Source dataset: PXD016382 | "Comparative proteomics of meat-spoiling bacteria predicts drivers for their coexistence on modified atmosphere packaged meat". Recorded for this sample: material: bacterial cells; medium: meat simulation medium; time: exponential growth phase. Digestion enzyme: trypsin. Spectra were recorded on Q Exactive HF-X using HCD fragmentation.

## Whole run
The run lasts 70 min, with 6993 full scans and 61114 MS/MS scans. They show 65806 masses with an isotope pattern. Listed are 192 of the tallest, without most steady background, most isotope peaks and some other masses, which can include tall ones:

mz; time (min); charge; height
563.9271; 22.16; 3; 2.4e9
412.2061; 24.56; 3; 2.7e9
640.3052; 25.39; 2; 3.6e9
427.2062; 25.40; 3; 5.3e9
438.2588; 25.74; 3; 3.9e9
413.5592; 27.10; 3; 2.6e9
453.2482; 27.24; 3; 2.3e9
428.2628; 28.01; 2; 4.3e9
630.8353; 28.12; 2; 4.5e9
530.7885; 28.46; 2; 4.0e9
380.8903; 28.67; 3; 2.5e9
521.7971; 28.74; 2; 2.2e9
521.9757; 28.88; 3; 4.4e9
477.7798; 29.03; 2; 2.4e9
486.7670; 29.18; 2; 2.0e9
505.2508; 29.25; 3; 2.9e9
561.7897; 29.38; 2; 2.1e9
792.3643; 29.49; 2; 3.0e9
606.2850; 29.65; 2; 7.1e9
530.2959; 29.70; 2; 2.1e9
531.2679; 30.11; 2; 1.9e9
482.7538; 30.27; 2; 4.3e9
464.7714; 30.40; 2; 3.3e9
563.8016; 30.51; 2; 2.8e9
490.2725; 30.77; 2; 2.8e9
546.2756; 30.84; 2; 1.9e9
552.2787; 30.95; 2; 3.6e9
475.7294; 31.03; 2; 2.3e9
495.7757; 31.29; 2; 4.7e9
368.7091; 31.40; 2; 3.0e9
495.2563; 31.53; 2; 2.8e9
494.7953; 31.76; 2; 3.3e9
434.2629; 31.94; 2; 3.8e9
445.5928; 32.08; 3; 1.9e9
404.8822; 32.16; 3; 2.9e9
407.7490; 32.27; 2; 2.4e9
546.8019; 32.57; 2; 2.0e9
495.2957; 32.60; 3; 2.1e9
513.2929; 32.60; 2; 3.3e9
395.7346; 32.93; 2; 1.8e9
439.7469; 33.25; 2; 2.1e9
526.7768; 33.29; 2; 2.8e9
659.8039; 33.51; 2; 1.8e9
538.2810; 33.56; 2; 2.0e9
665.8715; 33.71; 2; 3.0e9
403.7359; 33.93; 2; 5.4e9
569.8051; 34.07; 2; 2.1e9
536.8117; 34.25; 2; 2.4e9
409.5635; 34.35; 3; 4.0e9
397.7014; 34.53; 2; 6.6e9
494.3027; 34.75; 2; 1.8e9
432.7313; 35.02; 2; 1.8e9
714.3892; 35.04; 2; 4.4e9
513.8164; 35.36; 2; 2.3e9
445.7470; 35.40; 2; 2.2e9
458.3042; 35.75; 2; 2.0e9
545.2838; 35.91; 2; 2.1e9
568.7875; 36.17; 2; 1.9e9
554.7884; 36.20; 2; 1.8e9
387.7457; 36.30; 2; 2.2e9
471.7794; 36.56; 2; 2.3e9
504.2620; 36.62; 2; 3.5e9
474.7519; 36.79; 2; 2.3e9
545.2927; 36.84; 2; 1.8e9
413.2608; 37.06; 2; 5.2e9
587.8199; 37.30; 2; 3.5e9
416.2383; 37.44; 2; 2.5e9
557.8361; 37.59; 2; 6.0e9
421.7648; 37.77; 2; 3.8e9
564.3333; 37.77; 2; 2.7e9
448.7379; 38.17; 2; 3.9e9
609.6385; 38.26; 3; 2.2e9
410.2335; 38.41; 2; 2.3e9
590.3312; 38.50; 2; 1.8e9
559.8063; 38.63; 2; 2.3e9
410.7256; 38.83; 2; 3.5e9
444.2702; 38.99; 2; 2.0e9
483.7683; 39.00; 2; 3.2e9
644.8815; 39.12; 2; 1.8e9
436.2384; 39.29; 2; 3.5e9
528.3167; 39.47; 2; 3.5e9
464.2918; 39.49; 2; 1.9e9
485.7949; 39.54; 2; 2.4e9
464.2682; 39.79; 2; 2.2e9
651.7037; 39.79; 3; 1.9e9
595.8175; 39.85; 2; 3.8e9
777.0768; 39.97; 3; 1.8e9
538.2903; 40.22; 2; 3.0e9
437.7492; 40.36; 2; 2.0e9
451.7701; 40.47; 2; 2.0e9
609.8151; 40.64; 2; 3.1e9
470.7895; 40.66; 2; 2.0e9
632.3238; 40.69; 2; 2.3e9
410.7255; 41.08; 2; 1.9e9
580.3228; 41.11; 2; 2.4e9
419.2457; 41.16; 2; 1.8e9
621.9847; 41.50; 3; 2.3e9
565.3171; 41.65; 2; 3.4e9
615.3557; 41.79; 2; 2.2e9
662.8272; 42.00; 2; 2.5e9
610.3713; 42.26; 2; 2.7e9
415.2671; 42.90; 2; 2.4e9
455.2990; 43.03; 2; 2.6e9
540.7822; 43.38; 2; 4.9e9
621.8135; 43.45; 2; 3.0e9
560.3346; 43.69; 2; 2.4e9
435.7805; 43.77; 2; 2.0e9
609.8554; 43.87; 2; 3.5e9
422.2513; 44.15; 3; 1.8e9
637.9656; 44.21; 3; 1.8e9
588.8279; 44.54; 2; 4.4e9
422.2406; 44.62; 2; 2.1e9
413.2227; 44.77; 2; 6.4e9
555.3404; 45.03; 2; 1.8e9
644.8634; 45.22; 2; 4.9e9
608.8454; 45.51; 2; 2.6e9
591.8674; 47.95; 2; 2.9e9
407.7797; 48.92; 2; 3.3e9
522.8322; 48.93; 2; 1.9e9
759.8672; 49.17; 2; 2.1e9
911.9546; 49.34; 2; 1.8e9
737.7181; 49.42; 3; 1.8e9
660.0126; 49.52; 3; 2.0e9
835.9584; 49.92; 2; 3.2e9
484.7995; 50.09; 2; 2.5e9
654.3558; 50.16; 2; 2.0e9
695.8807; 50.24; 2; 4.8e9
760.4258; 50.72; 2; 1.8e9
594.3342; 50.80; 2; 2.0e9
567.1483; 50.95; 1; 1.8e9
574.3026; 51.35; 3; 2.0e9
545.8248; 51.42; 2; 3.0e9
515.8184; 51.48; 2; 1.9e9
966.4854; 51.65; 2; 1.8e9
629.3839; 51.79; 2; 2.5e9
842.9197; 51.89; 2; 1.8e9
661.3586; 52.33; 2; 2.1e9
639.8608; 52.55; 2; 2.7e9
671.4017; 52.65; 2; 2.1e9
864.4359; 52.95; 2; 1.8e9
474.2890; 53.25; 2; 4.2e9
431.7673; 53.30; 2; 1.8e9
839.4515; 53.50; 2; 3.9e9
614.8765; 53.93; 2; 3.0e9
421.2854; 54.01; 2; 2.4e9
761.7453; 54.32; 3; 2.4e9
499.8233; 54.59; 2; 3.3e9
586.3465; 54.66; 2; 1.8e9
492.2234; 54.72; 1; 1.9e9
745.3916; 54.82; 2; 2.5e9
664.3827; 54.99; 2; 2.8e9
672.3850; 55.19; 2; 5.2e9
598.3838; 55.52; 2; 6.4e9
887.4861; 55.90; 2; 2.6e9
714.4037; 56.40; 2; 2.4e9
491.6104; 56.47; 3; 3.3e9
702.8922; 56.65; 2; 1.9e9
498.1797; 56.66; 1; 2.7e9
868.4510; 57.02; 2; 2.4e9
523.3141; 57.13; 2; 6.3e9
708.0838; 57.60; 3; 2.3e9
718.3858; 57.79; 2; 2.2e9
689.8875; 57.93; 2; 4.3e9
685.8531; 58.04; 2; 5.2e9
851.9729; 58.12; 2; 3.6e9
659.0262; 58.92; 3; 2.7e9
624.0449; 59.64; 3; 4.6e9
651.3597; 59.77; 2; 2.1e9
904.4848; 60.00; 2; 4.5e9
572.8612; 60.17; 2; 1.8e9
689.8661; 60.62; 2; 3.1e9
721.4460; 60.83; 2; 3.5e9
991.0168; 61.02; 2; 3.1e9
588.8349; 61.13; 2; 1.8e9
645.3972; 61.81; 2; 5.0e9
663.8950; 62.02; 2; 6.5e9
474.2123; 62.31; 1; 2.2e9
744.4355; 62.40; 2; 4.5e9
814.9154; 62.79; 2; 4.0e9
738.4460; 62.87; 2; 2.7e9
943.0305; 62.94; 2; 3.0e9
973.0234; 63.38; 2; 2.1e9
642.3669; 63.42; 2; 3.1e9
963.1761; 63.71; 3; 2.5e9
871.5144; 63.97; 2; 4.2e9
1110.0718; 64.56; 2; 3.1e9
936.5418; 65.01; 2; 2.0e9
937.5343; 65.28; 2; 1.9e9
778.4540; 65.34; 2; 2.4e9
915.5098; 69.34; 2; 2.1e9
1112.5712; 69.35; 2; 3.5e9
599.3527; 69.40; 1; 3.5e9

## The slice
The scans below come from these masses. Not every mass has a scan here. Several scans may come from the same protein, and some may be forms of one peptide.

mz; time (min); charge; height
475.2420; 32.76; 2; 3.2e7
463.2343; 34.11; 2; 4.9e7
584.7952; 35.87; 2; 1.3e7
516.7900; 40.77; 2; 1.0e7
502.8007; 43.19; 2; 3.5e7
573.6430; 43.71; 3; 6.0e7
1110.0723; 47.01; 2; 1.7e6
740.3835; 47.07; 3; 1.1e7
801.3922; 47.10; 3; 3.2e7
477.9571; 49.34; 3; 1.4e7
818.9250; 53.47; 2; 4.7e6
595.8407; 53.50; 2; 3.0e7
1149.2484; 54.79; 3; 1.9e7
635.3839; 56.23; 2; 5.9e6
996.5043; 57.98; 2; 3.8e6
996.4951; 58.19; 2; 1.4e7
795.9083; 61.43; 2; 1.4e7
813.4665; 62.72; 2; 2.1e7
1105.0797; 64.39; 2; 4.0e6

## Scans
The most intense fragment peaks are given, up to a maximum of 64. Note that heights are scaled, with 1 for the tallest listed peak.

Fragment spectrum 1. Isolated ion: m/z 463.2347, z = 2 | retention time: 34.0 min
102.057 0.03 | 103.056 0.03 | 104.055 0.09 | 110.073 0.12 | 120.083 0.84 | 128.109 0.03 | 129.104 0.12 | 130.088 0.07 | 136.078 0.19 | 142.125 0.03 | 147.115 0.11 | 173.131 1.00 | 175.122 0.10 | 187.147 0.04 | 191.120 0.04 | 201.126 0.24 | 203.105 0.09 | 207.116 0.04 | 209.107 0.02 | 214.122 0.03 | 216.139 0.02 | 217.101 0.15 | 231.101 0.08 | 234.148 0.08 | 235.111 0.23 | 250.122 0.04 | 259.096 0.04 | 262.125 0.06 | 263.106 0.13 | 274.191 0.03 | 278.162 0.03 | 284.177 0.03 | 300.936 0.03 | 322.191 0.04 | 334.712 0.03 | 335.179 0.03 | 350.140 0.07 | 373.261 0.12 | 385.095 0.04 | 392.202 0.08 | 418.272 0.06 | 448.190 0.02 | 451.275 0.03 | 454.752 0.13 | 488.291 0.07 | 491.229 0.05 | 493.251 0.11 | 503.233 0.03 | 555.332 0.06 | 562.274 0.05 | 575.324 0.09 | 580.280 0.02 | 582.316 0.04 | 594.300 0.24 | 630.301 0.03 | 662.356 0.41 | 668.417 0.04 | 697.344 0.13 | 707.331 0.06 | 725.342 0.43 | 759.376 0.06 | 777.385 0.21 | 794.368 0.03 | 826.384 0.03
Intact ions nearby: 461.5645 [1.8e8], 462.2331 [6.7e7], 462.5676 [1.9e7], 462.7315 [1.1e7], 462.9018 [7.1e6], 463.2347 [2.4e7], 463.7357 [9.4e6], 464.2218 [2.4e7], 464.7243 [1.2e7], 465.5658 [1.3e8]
Match: SLMTTGGMK
Match confidence: 0.99
Next best: nothing close
From: NAD(P)/FAD-dependent oxidoreductase (MX635_02985, A0AAW8R6H7)
Labelled peaks:
imm M 104.055
y(1)-H2O 129.104
y(1)-NH3 130.088
y(1) 147.115
a(2) 173.131
b(2) 201.126
y(3) 335.179
y(4) 392.202
y(5) 493.251
y(6) 594.300
b(7)-H2O 630.301
y(7)-H2O 707.331
y(7) 725.342
Another precursor seems to contribute: FDSSDVVR/2 at m/z 462.73, with y(1) 175.122, b(2) 263.106, y(2) 274.191, b(3) 350.140, y(3) 373.261, y(4) 488.291, y(5) 575.324, y(6) 662.356, y(7) 777.385

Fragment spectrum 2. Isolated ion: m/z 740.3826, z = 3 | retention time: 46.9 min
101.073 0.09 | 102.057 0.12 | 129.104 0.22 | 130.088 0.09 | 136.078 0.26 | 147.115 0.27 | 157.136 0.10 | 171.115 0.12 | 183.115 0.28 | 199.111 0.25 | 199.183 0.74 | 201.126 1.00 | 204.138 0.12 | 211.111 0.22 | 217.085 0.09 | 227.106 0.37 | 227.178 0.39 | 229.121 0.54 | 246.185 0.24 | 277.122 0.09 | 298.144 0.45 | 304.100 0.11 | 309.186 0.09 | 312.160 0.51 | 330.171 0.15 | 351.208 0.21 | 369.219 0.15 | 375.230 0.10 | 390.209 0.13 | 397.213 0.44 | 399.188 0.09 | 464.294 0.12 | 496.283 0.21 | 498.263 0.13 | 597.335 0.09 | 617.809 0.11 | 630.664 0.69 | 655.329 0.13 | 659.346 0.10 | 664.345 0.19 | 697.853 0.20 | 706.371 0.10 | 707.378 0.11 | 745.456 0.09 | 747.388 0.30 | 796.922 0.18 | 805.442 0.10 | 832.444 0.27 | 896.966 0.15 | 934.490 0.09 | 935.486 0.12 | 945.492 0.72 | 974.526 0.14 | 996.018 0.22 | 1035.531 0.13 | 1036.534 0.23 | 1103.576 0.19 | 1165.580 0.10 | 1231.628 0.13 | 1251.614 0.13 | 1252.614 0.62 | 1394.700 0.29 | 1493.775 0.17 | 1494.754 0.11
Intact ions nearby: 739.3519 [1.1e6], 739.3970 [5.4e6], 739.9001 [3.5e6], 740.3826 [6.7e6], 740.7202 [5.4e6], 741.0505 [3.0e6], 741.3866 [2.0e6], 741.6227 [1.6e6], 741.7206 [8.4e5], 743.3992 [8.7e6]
Match: EVTPEAVVYQENDELKEVK
Match confidence: 0.99
Next best: nothing close
From: NAD(P)/FAD-dependent oxidoreductase (MX635_02985, A0AAW8R6H7)
Labelled peaks:
imm Q 101.073
a(1) 102.057
y(1)-H2O 129.104
y(1)-NH3 130.088
imm Y 136.078
y(1) 147.115
internal AV 171.115
internal TP 199.111
a(2) 201.126
b(2)-H2O 211.111
internal PE 227.106
b(2) 229.121
y(2) 246.185
internal PEA 298.144
b(3)-H2O 312.160
b(3) 330.171
y(3) 375.230
internal PEAV 397.213
internal PEAVV 496.283
y(16) 3+ 630.664
internal PEAVVY 659.346
y(17) 3+ 664.345
y(11) 2+ 697.853
y(6) 745.456
y(12) 2+ 747.388
y(13) 2+ 796.922
y(14) 2+ 832.444
y(15) 2+ 896.966
y(16) 2+ 945.492
y(8) 974.526
y(17) 2+ 996.018
y(9) 1103.576
y(10) 1231.628
y(11) 1394.700
y(12) 1493.775
Another precursor seems to contribute: LLSETEVDELTTK/2 at m/z 739.40, with b(2) 227.178, y(6) 706.371, y(7) 805.442, y(8) 934.490, y(9) 1035.531, y(11) 1251.614

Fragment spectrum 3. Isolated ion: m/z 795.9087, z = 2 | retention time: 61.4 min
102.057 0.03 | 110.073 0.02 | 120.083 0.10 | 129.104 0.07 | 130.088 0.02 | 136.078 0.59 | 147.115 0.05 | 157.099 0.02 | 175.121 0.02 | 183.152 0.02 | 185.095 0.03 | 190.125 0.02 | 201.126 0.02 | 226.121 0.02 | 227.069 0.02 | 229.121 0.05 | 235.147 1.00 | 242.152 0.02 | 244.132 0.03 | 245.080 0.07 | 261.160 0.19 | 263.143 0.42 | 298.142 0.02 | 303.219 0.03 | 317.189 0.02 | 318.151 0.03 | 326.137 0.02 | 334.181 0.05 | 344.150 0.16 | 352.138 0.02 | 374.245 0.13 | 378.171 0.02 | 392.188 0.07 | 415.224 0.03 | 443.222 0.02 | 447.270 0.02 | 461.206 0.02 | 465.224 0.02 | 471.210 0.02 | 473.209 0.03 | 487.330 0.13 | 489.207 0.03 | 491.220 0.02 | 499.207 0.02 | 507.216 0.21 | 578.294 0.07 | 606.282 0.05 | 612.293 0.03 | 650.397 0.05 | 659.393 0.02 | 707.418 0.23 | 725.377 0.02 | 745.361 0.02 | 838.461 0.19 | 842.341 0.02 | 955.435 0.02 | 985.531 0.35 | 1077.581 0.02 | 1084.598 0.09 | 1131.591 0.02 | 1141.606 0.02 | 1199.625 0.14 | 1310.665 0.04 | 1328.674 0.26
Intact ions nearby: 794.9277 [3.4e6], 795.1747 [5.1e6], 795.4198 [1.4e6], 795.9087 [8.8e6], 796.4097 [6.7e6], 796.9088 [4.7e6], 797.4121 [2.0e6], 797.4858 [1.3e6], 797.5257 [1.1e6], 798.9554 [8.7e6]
Match: YVEDVFMGYLLNK
Match confidence: 0.99
Next best: nothing close
From: GNAT family N-acetyltransferase (CKN69_03805, A0A7Z8G504)
Labelled peaks:
imm E 102.057
imm F 120.083
y(1)-H2O 129.104
y(1)-NH3 130.088
imm Y 136.078
y(1) 147.115
internal VE-CO 201.126
internal ED-H2O 227.069
internal VE 229.121
a(2) 235.147
y(2)-NH3 244.132
internal ED 245.080
y(2) 261.160
b(2) 263.143
internal VED-H2O 326.137
internal GYL 334.181
internal VED 344.150
internal MGY 352.138
y(3) 374.245
b(3) 392.188
internal VEDV 443.222
internal GYLL 447.270
internal MGYL 465.224
y(4) 487.330
b(4)-H2O 489.207
internal EDVF 491.220
internal FMGY 499.207
b(4) 507.216
a(5) 578.294
b(5) 606.282
y(5) 650.397
y(6) 707.418
y(7) 838.461
y(8) 985.531
y(9) 1084.598
y(10) 1199.625
y(11)-H2O 1310.665
y(11) 1328.674

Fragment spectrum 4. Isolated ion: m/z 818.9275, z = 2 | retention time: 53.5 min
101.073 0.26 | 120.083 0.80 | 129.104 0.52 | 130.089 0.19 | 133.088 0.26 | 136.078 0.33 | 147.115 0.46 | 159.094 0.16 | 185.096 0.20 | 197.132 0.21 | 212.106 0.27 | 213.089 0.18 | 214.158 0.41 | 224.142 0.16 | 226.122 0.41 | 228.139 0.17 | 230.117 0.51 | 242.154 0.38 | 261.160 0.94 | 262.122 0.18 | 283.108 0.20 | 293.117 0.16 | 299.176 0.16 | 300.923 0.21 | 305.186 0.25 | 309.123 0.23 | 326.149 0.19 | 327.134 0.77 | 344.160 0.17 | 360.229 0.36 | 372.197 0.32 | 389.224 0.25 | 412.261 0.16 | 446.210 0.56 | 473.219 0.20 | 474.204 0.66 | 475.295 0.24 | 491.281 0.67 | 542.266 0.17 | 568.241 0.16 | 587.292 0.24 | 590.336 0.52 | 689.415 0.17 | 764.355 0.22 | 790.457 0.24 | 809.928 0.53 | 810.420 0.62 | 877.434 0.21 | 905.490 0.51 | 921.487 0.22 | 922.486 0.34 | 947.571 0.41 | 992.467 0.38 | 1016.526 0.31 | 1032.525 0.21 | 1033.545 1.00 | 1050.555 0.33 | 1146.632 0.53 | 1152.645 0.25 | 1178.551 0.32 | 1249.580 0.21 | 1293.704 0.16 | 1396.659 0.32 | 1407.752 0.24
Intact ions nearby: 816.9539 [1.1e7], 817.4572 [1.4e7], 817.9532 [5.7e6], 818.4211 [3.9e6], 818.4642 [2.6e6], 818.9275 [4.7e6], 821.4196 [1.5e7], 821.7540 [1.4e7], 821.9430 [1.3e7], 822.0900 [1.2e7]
Match: QTNFIQDTVVMVNK
Match confidence: 0.90
Next best: nothing close
From: NAD(P)/FAD-dependent oxidoreductase (MX635_02985, A0AAW8R6H7)
Labelled peaks:
a(1) 101.073
imm F 120.083
y(1)-H2O 129.104
y(1)-NH3 130.089
y(1) 147.115
b(2)-H2O 212.106
b(2)-NH3 213.089
internal IQ-CO 214.158
b(2) 230.117
internal IQ 242.154
y(2) 261.160
internal NF 262.122
b(3)-H2O 326.149
b(3)-NH3 327.134
b(3) 344.160
y(3) 360.229
internal FIQ 389.224
b(4)-H2O 473.219
b(4)-NH3 474.204
b(5)-NH3 587.292
y(5) 590.336
y(6) 689.415
y(7) 790.457
prec-H2O 2+ 809.928
prec-NH3 2+ 810.420
y(8) 905.490
y(9)-NH3 1016.526
y(9) 1033.545
y(10) 1146.632
y(11) 1293.704
y(12) 1407.752

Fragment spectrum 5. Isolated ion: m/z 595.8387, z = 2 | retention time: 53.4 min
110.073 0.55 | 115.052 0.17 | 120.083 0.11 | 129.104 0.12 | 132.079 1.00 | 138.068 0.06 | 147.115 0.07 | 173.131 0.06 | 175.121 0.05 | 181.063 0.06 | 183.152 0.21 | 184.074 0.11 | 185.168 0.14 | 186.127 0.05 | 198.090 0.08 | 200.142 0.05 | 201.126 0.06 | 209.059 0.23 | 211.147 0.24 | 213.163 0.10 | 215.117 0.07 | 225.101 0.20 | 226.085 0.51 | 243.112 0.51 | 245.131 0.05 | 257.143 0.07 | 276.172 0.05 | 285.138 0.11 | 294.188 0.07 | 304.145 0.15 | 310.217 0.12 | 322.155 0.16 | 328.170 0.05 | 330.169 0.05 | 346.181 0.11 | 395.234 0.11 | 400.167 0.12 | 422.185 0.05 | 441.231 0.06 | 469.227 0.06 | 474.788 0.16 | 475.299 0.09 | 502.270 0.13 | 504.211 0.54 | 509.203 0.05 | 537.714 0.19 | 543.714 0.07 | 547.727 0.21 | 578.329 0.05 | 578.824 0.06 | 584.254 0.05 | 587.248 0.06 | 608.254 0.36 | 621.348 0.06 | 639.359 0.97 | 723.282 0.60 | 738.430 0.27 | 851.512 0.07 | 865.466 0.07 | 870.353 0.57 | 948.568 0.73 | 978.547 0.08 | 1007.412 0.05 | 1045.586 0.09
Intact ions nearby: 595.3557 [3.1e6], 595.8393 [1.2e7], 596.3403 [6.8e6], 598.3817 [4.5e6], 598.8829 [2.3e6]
Match: NQPIVPFTFK
Match confidence: 0.99
Next best: nothing close
From: NAD(P)/FAD-dependent oxidoreductase (MX635_02985, A0AAW8R6H7)
Labelled peaks:
imm F 120.083
y(1)-H2O 129.104
y(1) 147.115
a(2) 215.117
b(2)-H2O 225.101
b(2)-NH3 226.085
b(2) 243.112
y(2) 294.188
internal PIV 310.217
b(3)-H2O 322.155
internal PFT-H2O 328.170
internal PFT 346.181
y(3) 395.234
y(8) 2+ 474.788
y(5)-H2O 621.348
y(5) 639.359
y(6) 738.430
y(7) 851.512
y(8) 948.568

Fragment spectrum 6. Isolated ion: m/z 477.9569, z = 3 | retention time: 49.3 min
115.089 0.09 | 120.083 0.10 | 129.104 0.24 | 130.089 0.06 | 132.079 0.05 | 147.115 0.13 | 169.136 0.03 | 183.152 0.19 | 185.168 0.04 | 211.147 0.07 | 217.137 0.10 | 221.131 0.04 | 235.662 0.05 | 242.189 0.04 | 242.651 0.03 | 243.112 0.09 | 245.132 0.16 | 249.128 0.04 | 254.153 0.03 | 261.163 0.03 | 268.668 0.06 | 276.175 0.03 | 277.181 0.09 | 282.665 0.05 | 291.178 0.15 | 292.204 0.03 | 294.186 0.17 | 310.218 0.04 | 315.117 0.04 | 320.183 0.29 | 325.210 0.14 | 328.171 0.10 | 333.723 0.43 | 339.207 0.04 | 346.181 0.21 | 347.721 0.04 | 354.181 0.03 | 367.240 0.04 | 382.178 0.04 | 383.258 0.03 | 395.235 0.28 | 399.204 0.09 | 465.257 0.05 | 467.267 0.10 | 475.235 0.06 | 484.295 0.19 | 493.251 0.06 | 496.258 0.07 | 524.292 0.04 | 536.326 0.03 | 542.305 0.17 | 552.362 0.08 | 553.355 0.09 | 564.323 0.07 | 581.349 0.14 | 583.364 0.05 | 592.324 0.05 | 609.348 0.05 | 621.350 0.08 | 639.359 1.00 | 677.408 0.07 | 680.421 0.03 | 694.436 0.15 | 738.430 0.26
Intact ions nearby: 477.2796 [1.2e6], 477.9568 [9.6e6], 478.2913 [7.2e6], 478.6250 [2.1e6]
Compared with scan 5, the neutral mass is about 241.19 Da heavier. The peaks in common include that scan's y(1), y(2), y(3), y(5) and y(6). Shifted by that mass: that scan's b(2) to 484.295 (b(4) here).
Match: IKNQPIVPFTFK
Match confidence: 0.99
Next best: nothing close
From: NAD(P)/FAD-dependent oxidoreductase (MX635_02985, A0AAW8R6H7)
Labelled peaks:
imm F 120.083
y(1)-H2O 129.104
y(1)-NH3 130.089
y(1) 147.115
internal PI-CO 183.152
internal PI 211.147
internal PF-CO 217.137
internal FT-CO 221.131
b(2) 242.189
b(4) 2+ 242.651
internal NQ 243.112
internal PF 245.132
internal FT 249.128
y(2)-H2O 276.175
b(5)-NH3 2+ 282.665
b(5) 2+ 291.178
y(2) 294.186
internal PIV 310.218
y(5) 2+ 320.183
internal PFT-H2O 328.171
b(3)-NH3 339.207
internal PFT 346.181
b(6) 2+ 347.721
y(3) 395.235
b(4)-NH3 467.267
b(4) 484.295
internal PFTF 493.251
y(4)-H2O 524.292
y(4) 542.305
a(5) 553.355
b(5)-NH3 564.323
b(5) 581.349
y(5)-H2O 621.350
y(5) 639.359
b(6)-NH3 677.408
b(6) 694.436
y(6) 738.430

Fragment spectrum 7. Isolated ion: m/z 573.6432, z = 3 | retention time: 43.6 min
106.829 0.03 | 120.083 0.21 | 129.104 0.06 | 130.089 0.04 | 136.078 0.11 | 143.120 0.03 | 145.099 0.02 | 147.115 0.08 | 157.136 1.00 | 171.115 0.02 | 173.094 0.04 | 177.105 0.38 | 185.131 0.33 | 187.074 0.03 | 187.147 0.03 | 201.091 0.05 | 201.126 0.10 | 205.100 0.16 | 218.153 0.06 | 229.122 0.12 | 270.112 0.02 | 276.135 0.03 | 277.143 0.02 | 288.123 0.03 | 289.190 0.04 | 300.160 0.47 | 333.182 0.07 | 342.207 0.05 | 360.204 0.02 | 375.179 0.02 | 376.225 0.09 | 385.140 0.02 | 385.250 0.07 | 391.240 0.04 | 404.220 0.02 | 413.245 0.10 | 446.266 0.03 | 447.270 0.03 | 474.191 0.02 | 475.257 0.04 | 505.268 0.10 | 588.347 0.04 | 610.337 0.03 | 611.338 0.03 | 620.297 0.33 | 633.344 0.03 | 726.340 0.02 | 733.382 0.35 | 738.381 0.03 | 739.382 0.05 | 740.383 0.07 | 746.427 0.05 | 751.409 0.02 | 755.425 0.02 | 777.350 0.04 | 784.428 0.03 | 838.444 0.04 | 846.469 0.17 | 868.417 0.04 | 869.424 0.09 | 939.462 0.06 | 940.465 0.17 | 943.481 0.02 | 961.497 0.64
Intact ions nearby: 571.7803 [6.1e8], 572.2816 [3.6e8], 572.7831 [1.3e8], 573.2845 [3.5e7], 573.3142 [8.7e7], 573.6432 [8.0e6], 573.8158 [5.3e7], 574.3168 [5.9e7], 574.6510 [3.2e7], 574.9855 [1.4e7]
Match: TC(cam)DRPFPTTAQIALK
Match confidence: 0.60
Next best: another sequence or form, probability 0.40
From: NAD(P)/FAD-dependent oxidoreductase (MX635_02985, A0AAW8R6H7), if the peptide is right
Labelled peaks:
imm F 120.083
y(1)-NH3 130.089
y(1) 147.115
b(6) 777.350

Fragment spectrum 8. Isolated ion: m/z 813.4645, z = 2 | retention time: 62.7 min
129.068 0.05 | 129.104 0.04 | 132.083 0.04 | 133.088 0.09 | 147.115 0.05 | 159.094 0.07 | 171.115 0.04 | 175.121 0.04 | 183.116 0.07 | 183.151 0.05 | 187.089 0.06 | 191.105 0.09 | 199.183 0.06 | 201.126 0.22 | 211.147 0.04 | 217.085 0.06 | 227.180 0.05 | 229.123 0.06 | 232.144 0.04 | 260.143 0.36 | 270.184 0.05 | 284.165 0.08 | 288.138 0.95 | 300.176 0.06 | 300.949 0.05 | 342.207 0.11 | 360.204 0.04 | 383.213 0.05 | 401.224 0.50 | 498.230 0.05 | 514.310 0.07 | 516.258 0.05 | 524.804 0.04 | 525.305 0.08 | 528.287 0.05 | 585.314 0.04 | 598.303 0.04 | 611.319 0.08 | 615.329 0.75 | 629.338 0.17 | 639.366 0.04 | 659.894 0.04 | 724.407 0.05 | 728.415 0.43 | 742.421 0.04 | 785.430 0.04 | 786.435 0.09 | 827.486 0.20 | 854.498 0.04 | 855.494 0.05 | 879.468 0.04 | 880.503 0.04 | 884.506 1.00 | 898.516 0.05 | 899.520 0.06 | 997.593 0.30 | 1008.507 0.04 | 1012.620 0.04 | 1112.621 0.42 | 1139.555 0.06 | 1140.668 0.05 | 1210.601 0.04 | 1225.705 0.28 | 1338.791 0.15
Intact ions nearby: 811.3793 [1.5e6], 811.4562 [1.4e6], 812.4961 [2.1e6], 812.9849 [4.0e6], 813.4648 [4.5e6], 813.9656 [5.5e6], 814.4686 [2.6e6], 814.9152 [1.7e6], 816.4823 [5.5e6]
Match: TWLLDIGVLPSAQGR
Match confidence: 0.99
Next best: nothing close
From: GNAT family N-acetyltransferase (CKN69_03805, A0A7Z8G504)
Labelled peaks:
imm W 159.094
internal IG 171.115
y(1) 175.121
internal LP-CO 183.151
internal LL-CO 199.183
internal LD-CO 201.126
internal LP 211.147
internal LL 227.180
internal LD 229.123
y(2) 232.144
a(2) 260.143
internal IGV 270.184
b(2) 288.138
internal WL 300.176
internal LLD 342.207
y(3) 360.204
b(3)-H2O 383.213
b(3) 401.224
b(4) 514.310
internal WLLD 528.287
y(6)-NH3 598.303
y(6) 615.329
b(5) 629.338
b(6)-H2O 724.407
y(7) 728.415
b(6) 742.421
y(8) 827.486
b(8)-H2O 880.503
y(9) 884.506
b(8) 898.516
y(10) 997.593
y(11) 1112.621
y(12) 1225.705
y(13) 1338.791

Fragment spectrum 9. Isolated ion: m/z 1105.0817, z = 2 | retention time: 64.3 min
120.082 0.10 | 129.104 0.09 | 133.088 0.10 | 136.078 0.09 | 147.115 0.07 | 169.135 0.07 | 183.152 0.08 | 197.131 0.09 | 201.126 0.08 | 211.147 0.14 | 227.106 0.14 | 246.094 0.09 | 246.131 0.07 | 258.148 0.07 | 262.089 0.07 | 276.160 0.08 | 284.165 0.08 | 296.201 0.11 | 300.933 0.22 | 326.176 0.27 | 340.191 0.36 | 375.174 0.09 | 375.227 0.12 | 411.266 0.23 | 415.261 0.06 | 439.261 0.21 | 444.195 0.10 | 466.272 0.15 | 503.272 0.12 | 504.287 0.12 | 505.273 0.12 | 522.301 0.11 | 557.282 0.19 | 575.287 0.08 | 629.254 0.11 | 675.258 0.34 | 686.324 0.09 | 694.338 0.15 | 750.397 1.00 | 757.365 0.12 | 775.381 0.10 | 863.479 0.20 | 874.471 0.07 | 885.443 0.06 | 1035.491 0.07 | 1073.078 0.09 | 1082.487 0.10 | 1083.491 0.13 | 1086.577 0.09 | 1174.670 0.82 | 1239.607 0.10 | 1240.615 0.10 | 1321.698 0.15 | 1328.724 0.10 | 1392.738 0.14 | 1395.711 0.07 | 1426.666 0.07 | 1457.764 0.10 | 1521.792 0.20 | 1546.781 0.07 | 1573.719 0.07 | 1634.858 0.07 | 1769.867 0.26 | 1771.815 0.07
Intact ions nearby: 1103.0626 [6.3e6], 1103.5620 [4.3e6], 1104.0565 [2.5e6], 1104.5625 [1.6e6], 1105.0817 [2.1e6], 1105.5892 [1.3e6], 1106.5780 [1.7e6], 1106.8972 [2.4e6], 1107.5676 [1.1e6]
Match: ISITC(cam)IEAM(ox)PTLLPMFVEK
Match confidence: 0.99
Next best: nothing close
From: NAD(P)/FAD-dependent oxidoreductase (MX635_02985, A0AAW8R6H7)
Labelled peaks:
imm F 120.082
y(1)-H2O 129.104
y(1) 147.115
internal LP-CO 183.152
b(2) 201.126
internal LP 211.147
y(2)-H2O 258.148
internal TC(cam) 262.089
y(2) 276.160
b(3)-H2O 296.201
internal ITC(cam) 375.174
y(3) 375.227
b(4) 415.261
y(4)-H2O 504.287
y(4)-NH3 505.273
y(4) 522.301
b(5)-H2O 557.282
b(5) 575.287
y(6) 750.397
y(7) 863.479
b(9) 1035.491
prec-CH4SO 2+ 1073.078
y(10) 1174.670
y(11) 1321.698
y(12) 1392.738
y(13) 1521.792
y(14) 1634.858

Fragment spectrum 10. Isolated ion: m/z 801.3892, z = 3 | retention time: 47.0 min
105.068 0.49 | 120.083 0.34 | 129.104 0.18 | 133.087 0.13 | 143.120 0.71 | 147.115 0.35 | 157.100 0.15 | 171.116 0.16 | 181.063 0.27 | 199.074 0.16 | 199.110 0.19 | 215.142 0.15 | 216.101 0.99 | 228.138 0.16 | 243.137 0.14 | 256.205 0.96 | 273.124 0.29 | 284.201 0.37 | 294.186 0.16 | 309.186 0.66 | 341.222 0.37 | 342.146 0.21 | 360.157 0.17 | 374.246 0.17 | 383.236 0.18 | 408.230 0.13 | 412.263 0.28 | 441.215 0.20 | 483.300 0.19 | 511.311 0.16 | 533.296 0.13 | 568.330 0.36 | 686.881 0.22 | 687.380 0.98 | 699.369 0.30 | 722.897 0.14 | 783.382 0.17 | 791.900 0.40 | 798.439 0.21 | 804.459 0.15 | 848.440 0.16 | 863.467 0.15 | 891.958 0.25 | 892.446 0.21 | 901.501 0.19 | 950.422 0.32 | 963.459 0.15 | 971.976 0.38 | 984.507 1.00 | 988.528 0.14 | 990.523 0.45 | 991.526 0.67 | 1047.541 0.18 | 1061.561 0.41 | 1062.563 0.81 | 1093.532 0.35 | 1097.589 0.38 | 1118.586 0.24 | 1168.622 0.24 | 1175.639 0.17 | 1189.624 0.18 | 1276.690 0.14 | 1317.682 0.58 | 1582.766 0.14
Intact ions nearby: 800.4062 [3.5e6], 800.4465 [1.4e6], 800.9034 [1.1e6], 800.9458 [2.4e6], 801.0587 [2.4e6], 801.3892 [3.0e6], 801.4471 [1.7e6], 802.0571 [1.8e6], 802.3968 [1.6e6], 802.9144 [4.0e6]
Match: SQGSVC(cam)SIGNNEAIGEVMGHNLK picked at isotope +1
Match confidence: 0.99
Next best: nothing close
From: NAD(P)/FAD-dependent oxidoreductase (MX635_02985, A0AAW8R6H7)
Labelled peaks:
y(1)-H2O 129.104
y(1) 147.115
b(2)-NH3 199.074
b(2) 216.101
b(3) 273.124
b(4)-H2O 342.146
b(4) 360.157
y(3) 374.246
b(5)-H2O 441.215
y(4) 511.311
y(5) 568.330
y(6) 699.369
y(15)-NH3 2+ 783.382
y(15) 2+ 791.900
y(7) 798.439
y(16) 2+ 848.440
y(17) 2+ 891.958
y(18)-NH3 2+ 963.459
y(18) 2+ 971.976
y(9) 984.507
y(21) 2+ 1093.532
y(10) 1097.589
y(11) 1168.622
y(15) 1582.766

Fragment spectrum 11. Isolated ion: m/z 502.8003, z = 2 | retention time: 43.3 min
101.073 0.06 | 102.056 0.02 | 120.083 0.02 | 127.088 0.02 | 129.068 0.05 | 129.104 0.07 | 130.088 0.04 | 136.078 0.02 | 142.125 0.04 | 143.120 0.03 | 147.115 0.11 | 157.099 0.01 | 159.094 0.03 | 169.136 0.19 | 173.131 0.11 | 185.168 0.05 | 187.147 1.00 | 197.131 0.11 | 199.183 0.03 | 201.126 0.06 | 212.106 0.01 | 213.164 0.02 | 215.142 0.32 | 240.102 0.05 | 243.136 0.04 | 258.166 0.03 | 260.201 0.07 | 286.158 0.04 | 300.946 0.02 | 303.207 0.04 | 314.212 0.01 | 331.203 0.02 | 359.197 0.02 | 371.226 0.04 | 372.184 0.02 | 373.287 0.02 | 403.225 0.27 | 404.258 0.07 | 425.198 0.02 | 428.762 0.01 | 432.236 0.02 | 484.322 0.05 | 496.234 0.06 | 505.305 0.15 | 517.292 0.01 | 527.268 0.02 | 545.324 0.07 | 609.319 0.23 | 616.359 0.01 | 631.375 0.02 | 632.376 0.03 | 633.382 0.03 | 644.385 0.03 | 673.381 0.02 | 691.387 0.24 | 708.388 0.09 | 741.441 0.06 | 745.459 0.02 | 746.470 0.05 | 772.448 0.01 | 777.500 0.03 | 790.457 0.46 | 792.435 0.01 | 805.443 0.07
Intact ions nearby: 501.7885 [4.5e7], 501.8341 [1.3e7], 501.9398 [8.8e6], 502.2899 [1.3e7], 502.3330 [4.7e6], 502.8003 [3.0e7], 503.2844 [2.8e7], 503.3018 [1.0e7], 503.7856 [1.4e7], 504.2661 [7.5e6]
Match: TIVWTTGVK
Match confidence: 0.99
Next best: nothing close
From: NAD(P)/FAD-dependent oxidoreductase (MX635_02985, A0AAW8R6H7)
Labelled peaks:
y(1)-H2O 129.104
y(1)-NH3 130.088
y(1) 147.115
internal GV 157.099
imm W 159.094
internal IV-CO 185.168
a(2) 187.147
b(2)-H2O 197.131
internal IV 213.164
b(2) 215.142
internal VW-CO 258.166
internal VW 286.158
y(3) 303.207
b(3) 314.212
internal TTGV 359.197
y(4) 404.258
y(5) 505.305
y(6)-H2O 673.381
y(6) 691.387
y(7)-H2O 772.448
y(7) 790.457
Another precursor seems to contribute: LSPVLAM(ox)MK/2 at m/z 503.28, with b(2) 201.126, y(3) 425.198, y(4) 496.234, y(5) 609.319, y(6) 708.388, y(7) 805.443

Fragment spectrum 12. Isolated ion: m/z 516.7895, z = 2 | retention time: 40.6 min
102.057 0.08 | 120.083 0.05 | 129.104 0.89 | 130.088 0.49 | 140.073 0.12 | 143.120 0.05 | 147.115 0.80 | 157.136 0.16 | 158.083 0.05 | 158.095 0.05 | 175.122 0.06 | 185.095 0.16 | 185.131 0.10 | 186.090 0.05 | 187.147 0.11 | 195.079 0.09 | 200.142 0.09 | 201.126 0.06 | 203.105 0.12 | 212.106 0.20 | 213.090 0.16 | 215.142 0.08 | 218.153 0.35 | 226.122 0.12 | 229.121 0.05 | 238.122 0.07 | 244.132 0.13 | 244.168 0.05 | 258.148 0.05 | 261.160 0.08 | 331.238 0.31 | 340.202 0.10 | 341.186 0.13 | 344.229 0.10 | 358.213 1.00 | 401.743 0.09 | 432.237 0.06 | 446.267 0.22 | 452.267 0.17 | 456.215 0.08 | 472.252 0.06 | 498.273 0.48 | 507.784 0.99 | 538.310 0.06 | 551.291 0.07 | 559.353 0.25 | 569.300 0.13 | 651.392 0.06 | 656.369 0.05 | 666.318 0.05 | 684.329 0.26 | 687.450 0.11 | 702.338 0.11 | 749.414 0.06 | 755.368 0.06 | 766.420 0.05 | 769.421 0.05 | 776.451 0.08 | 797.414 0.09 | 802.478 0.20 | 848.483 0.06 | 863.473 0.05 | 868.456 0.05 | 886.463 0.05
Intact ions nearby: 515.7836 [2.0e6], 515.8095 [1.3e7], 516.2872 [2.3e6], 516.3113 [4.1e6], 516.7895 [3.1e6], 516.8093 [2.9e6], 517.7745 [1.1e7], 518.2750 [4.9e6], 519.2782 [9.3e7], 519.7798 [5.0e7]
Match: DEKTVELAK
Match confidence: 0.70
Next best: EDKTVELAK, probability 0.05; another sequence or form, probability 0.25
These differ by one swap of neighbours.
From: NAD(P)/FAD-dependent oxidoreductase (MX635_02985, A0AAW8R6H7), if the peptide is right
Labelled peaks for the leading candidate:
imm E 102.057
y(1)-H2O 129.104
y(1)-NH3 130.088
y(1) 147.115
y(2)-H2O 200.142
y(2)-NH3 201.126
y(2) 218.153
y(3) 331.238
b(4)-H2O 456.215
prec-H2O 2+ 507.784
y(5) 559.353
b(6)-H2O 684.329
b(6) 702.338
b(7)-H2O 797.414
b(8)-H2O 868.456
b(8) 886.463

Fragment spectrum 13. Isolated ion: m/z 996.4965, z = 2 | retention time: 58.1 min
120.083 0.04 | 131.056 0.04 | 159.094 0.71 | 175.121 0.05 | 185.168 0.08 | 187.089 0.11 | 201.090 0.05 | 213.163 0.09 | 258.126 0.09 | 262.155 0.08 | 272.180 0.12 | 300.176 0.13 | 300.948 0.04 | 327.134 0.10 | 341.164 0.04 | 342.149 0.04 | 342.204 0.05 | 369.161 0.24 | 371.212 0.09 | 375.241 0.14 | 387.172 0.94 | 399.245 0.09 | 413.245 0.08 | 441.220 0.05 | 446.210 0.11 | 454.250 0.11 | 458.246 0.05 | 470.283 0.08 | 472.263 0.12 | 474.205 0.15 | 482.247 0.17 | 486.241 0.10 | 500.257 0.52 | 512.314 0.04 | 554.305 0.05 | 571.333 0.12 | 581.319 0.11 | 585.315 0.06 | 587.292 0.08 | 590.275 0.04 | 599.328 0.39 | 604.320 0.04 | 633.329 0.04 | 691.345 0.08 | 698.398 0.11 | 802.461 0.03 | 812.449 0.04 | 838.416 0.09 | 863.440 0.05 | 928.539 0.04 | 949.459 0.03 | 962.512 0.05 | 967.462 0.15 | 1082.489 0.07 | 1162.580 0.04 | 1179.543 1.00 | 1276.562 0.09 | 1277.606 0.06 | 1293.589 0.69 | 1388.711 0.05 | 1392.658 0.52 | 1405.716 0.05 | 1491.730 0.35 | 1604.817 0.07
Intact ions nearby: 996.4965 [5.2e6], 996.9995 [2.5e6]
Match: EAWIVVNPDEFSNDISR picked at isotope +1
Match confidence: 0.90
Next best: nothing close
From: Cyclic-di-AMP phosphodiesterase (CKN69_02550, A0A7Z8G5G7)
Labelled peaks:
imm F 120.083
imm W 159.094
y(1) 175.121
internal IV-CO 185.168
b(2) 201.090
internal IV 213.163
internal AW 258.126
y(2) 262.155
internal WI-CO 272.180
internal WI 300.176
internal NPD 327.134
b(3)-H2O 369.161
internal AWI 371.212
y(3) 375.241
b(3) 387.172
internal WIV 399.245
internal AWIV 470.283
y(4)-H2O 472.263
b(4)-H2O 482.247
b(4) 500.257
a(5) 571.333
b(5)-H2O 581.319
y(5)-NH3 587.292
y(10) 2+ 590.275
b(5) 599.328
y(5) 604.320
y(6) 691.345
b(6) 698.398
b(7) 812.449
y(7) 838.416
y(8)-H2O 949.459
y(8) 967.462
y(9) 1082.489
y(10) 1179.543
y(11)-NH3 1276.562
y(11) 1293.589
y(12) 1392.658
y(13) 1491.730
y(14) 1604.817

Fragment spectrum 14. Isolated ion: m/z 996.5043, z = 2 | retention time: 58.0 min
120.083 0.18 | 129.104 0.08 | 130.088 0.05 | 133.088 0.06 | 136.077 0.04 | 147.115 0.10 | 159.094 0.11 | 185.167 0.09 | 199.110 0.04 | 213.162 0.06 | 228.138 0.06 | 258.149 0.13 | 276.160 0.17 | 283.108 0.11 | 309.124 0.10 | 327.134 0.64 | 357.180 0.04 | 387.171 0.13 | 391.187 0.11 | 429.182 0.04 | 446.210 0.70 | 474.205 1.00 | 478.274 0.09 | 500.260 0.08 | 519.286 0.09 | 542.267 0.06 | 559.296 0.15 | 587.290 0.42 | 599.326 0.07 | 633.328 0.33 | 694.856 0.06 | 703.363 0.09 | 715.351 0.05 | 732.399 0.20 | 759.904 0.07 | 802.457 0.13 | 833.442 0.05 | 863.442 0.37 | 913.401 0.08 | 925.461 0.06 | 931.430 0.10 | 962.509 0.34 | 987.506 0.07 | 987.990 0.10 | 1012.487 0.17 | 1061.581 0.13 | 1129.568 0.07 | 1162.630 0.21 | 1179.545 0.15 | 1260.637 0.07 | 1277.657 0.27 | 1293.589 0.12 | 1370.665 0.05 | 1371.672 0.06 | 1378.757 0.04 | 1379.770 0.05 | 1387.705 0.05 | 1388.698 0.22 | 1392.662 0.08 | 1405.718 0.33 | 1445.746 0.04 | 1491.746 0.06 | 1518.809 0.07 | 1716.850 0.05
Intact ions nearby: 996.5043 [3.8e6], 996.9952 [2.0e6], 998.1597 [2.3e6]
Match: (pyro)-QTNFIQDTVVMVNKDEK
Match confidence: 0.99
Next best: nothing close
From: NAD(P)/FAD-dependent oxidoreductase (MX635_02985, A0AAW8R6H7)
Labelled peaks:
imm F 120.083
y(1)-H2O 129.104
y(1)-NH3 130.088
y(1) 147.115
y(2)-H2O 258.149
y(2) 276.160
b(3)-H2O 309.124
b(3) 327.134
internal IQD 357.180
y(3) 391.187
a(4) 446.210
b(4) 474.205
y(4) 519.286
a(5) 559.296
b(5) 587.290
y(5) 633.328
y(12)-NH3 2+ 694.856
y(12) 2+ 703.363
b(6) 715.351
y(6) 732.399
y(13) 2+ 759.904
y(14) 2+ 833.442
y(7) 863.442
b(8) 931.430
y(8) 962.509
prec-H2O 2+ 987.506
prec-NH3 2+ 987.990
b(9)-H2O 1012.487
y(9) 1061.581
b(10) 1129.568
y(10) 1162.630
y(11)-NH3 1260.637
y(11) 1277.657
y(12)-H2O 1387.705
y(12)-NH3 1388.698
y(12) 1405.718
y(13) 1518.809
b(15) 1716.850
Another precursor seems to contribute: EAWIVVNPDEFSNDISR/2 at m/z 995.99, with b(3) 387.171, b(4) 500.260, b(5) 599.326, y(10) 1179.545, y(11) 1293.589, y(12) 1392.662

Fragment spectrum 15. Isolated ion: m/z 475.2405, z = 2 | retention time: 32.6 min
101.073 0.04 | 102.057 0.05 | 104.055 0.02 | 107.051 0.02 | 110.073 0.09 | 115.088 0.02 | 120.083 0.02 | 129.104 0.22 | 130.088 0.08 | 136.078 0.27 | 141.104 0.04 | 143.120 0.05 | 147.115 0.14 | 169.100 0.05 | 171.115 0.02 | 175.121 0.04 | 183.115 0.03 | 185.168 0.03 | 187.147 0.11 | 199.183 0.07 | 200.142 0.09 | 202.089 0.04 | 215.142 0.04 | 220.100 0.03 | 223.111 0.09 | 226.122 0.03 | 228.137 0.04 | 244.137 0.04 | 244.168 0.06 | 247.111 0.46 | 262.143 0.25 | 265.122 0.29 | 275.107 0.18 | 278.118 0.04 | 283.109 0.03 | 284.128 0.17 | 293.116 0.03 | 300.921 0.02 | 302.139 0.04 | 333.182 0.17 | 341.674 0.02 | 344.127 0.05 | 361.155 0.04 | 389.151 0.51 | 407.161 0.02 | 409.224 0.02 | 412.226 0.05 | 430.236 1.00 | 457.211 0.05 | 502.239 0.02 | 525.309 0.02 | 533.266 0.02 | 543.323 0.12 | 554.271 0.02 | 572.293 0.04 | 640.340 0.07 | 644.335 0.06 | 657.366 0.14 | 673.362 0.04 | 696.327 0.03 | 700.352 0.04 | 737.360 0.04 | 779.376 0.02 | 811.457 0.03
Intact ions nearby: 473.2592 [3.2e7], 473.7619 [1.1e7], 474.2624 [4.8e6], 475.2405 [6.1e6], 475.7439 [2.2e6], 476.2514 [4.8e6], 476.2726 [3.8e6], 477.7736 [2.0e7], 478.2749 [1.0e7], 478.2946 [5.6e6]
Match: EYNLPADK
Match confidence: 0.99
Next best: nothing close
From: NAD(P)/FAD-dependent oxidoreductase (MX635_02985, A0AAW8R6H7)
Labelled peaks:
a(1) 102.057
y(1)-H2O 129.104
y(1)-NH3 130.088
imm Y 136.078
internal PA-CO 141.104
y(1) 147.115
internal PA 169.100
internal NL-CO 200.142
internal NL 228.137
y(2) 262.143
a(2) 265.122
b(2)-H2O 275.107
internal YN 278.118
internal PAD 284.128
b(2) 293.116
y(3) 333.182
b(3)-H2O 389.151
b(3) 407.161
y(4)-H2O 412.226
y(4) 430.236
b(4)-H2O 502.239
y(5)-H2O 525.309
y(5) 543.323
y(6)-NH3 640.340
y(6) 657.366

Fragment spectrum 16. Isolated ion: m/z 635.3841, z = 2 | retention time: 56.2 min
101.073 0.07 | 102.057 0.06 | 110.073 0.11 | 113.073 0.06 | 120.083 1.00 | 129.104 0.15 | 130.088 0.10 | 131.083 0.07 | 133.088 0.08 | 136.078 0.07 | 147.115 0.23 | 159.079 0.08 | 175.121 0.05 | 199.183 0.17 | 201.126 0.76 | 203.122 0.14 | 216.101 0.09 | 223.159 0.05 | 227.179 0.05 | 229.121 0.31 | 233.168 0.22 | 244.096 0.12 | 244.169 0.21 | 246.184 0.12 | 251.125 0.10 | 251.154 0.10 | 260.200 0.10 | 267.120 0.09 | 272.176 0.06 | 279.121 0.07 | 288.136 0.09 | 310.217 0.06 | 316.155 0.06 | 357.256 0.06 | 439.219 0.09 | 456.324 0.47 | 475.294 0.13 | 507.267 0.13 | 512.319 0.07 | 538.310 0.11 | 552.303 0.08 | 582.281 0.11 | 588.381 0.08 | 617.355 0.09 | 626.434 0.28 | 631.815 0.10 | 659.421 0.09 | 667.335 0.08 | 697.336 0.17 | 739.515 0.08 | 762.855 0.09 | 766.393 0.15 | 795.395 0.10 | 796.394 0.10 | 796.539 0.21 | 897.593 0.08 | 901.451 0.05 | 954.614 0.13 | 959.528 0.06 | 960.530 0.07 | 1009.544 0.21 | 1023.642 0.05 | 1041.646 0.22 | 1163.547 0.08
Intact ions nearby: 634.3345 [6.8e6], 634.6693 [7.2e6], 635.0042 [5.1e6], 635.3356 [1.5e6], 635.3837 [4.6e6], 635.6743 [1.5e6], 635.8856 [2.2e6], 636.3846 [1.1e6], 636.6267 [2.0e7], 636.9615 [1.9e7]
Match: DLSGTGLGLPIVK
Match confidence: 0.99
Next best: nothing close
From: histidine kinase (CKN69_04490, A0A7Z8CZ80)
Labelled peaks:
y(1)-H2O 129.104
y(1)-NH3 130.088
y(1) 147.115
a(2) 201.126
internal GTG 216.101
b(2) 229.121
y(2) 246.184
internal PIV 310.217
b(3) 316.155
y(4) 456.324
y(11)-H2O 2+ 512.319
y(6) 626.434
y(7) 739.515
y(8) 796.539
y(9) 897.593
y(10) 954.614
y(11)-H2O 1023.642
y(11) 1041.646
Another precursor seems to contribute: HLGMLDQFGNEALSQLK/3 at m/z 634.33, with b(2) 251.154, y(2) 260.200, b(4) 439.219, y(4) 475.294, b(5) 552.303, y(5) 588.381, y(6) 659.421, b(6) 667.335, b(7) 795.395, y(9) 959.528

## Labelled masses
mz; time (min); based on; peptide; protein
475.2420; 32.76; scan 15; EYNLPADK; NAD(P)/FAD-dependent oxidoreductase (A0AAW8R6H7)
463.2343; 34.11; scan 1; SLMTTGGMK; NAD(P)/FAD-dependent oxidoreductase (A0AAW8R6H7)
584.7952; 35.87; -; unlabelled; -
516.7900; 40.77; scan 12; DEKTVELAK (uncertain); NAD(P)/FAD-dependent oxidoreductase (A0AAW8R6H7), if the peptide is right
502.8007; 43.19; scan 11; TIVWTTGVK; NAD(P)/FAD-dependent oxidoreductase (A0AAW8R6H7)
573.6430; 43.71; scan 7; TC(cam)DRPFPTTAQIALK (uncertain); NAD(P)/FAD-dependent oxidoreductase (A0AAW8R6H7), if the peptide is right
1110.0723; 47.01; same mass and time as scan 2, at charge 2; EVTPEAVVYQENDELKEVK; NAD(P)/FAD-dependent oxidoreductase (A0AAW8R6H7)
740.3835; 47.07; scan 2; EVTPEAVVYQENDELKEVK; NAD(P)/FAD-dependent oxidoreductase (A0AAW8R6H7)
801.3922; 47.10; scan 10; SQGSVC(cam)SIGNNEAIGEVMGHNLK picked at isotope +1; NAD(P)/FAD-dependent oxidoreductase (A0AAW8R6H7)
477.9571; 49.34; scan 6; IKNQPIVPFTFK; NAD(P)/FAD-dependent oxidoreductase (A0AAW8R6H7)
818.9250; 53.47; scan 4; QTNFIQDTVVMVNK; NAD(P)/FAD-dependent oxidoreductase (A0AAW8R6H7)
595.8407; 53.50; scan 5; NQPIVPFTFK; NAD(P)/FAD-dependent oxidoreductase (A0AAW8R6H7)
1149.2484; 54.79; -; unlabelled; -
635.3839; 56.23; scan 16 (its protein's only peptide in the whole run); DLSGTGLGLPIVK; histidine kinase (A0A7Z8CZ80) (rests on one peptide)
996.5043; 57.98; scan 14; (pyro)-QTNFIQDTVVMVNKDEK; NAD(P)/FAD-dependent oxidoreductase (A0AAW8R6H7)
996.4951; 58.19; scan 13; EAWIVVNPDEFSNDISR picked at isotope +1; Cyclic-di-AMP phosphodiesterase (A0A7Z8G5G7)
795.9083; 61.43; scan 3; YVEDVFMGYLLNK; GNAT family N-acetyltransferase (A0A7Z8G504)
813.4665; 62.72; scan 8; TWLLDIGVLPSAQGR; GNAT family N-acetyltransferase (A0A7Z8G504)
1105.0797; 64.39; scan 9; ISITC(cam)IEAM(ox)PTLLPMFVEK; NAD(P)/FAD-dependent oxidoreductase (A0AAW8R6H7)

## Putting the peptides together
- Scans 1, 2, 4, 5, 6, 9, 10, 11, 14 and 15: 10 peptides of NAD(P)/FAD-dependent oxidoreductase (MX635_02985, A0AAW8R6H7). These scans cover residues 71-87, 182-208, 232-250, 253-261, 332-366 and 381-389 of its 401 residues. Scans 7 and 12 may belong here too.
- Scans 3 and 8: 2 peptides of GNAT family N-acetyltransferase (CKN69_03805, A0A7Z8G504). These scans cover residues 77-91 and 149-161 of its 161 residues.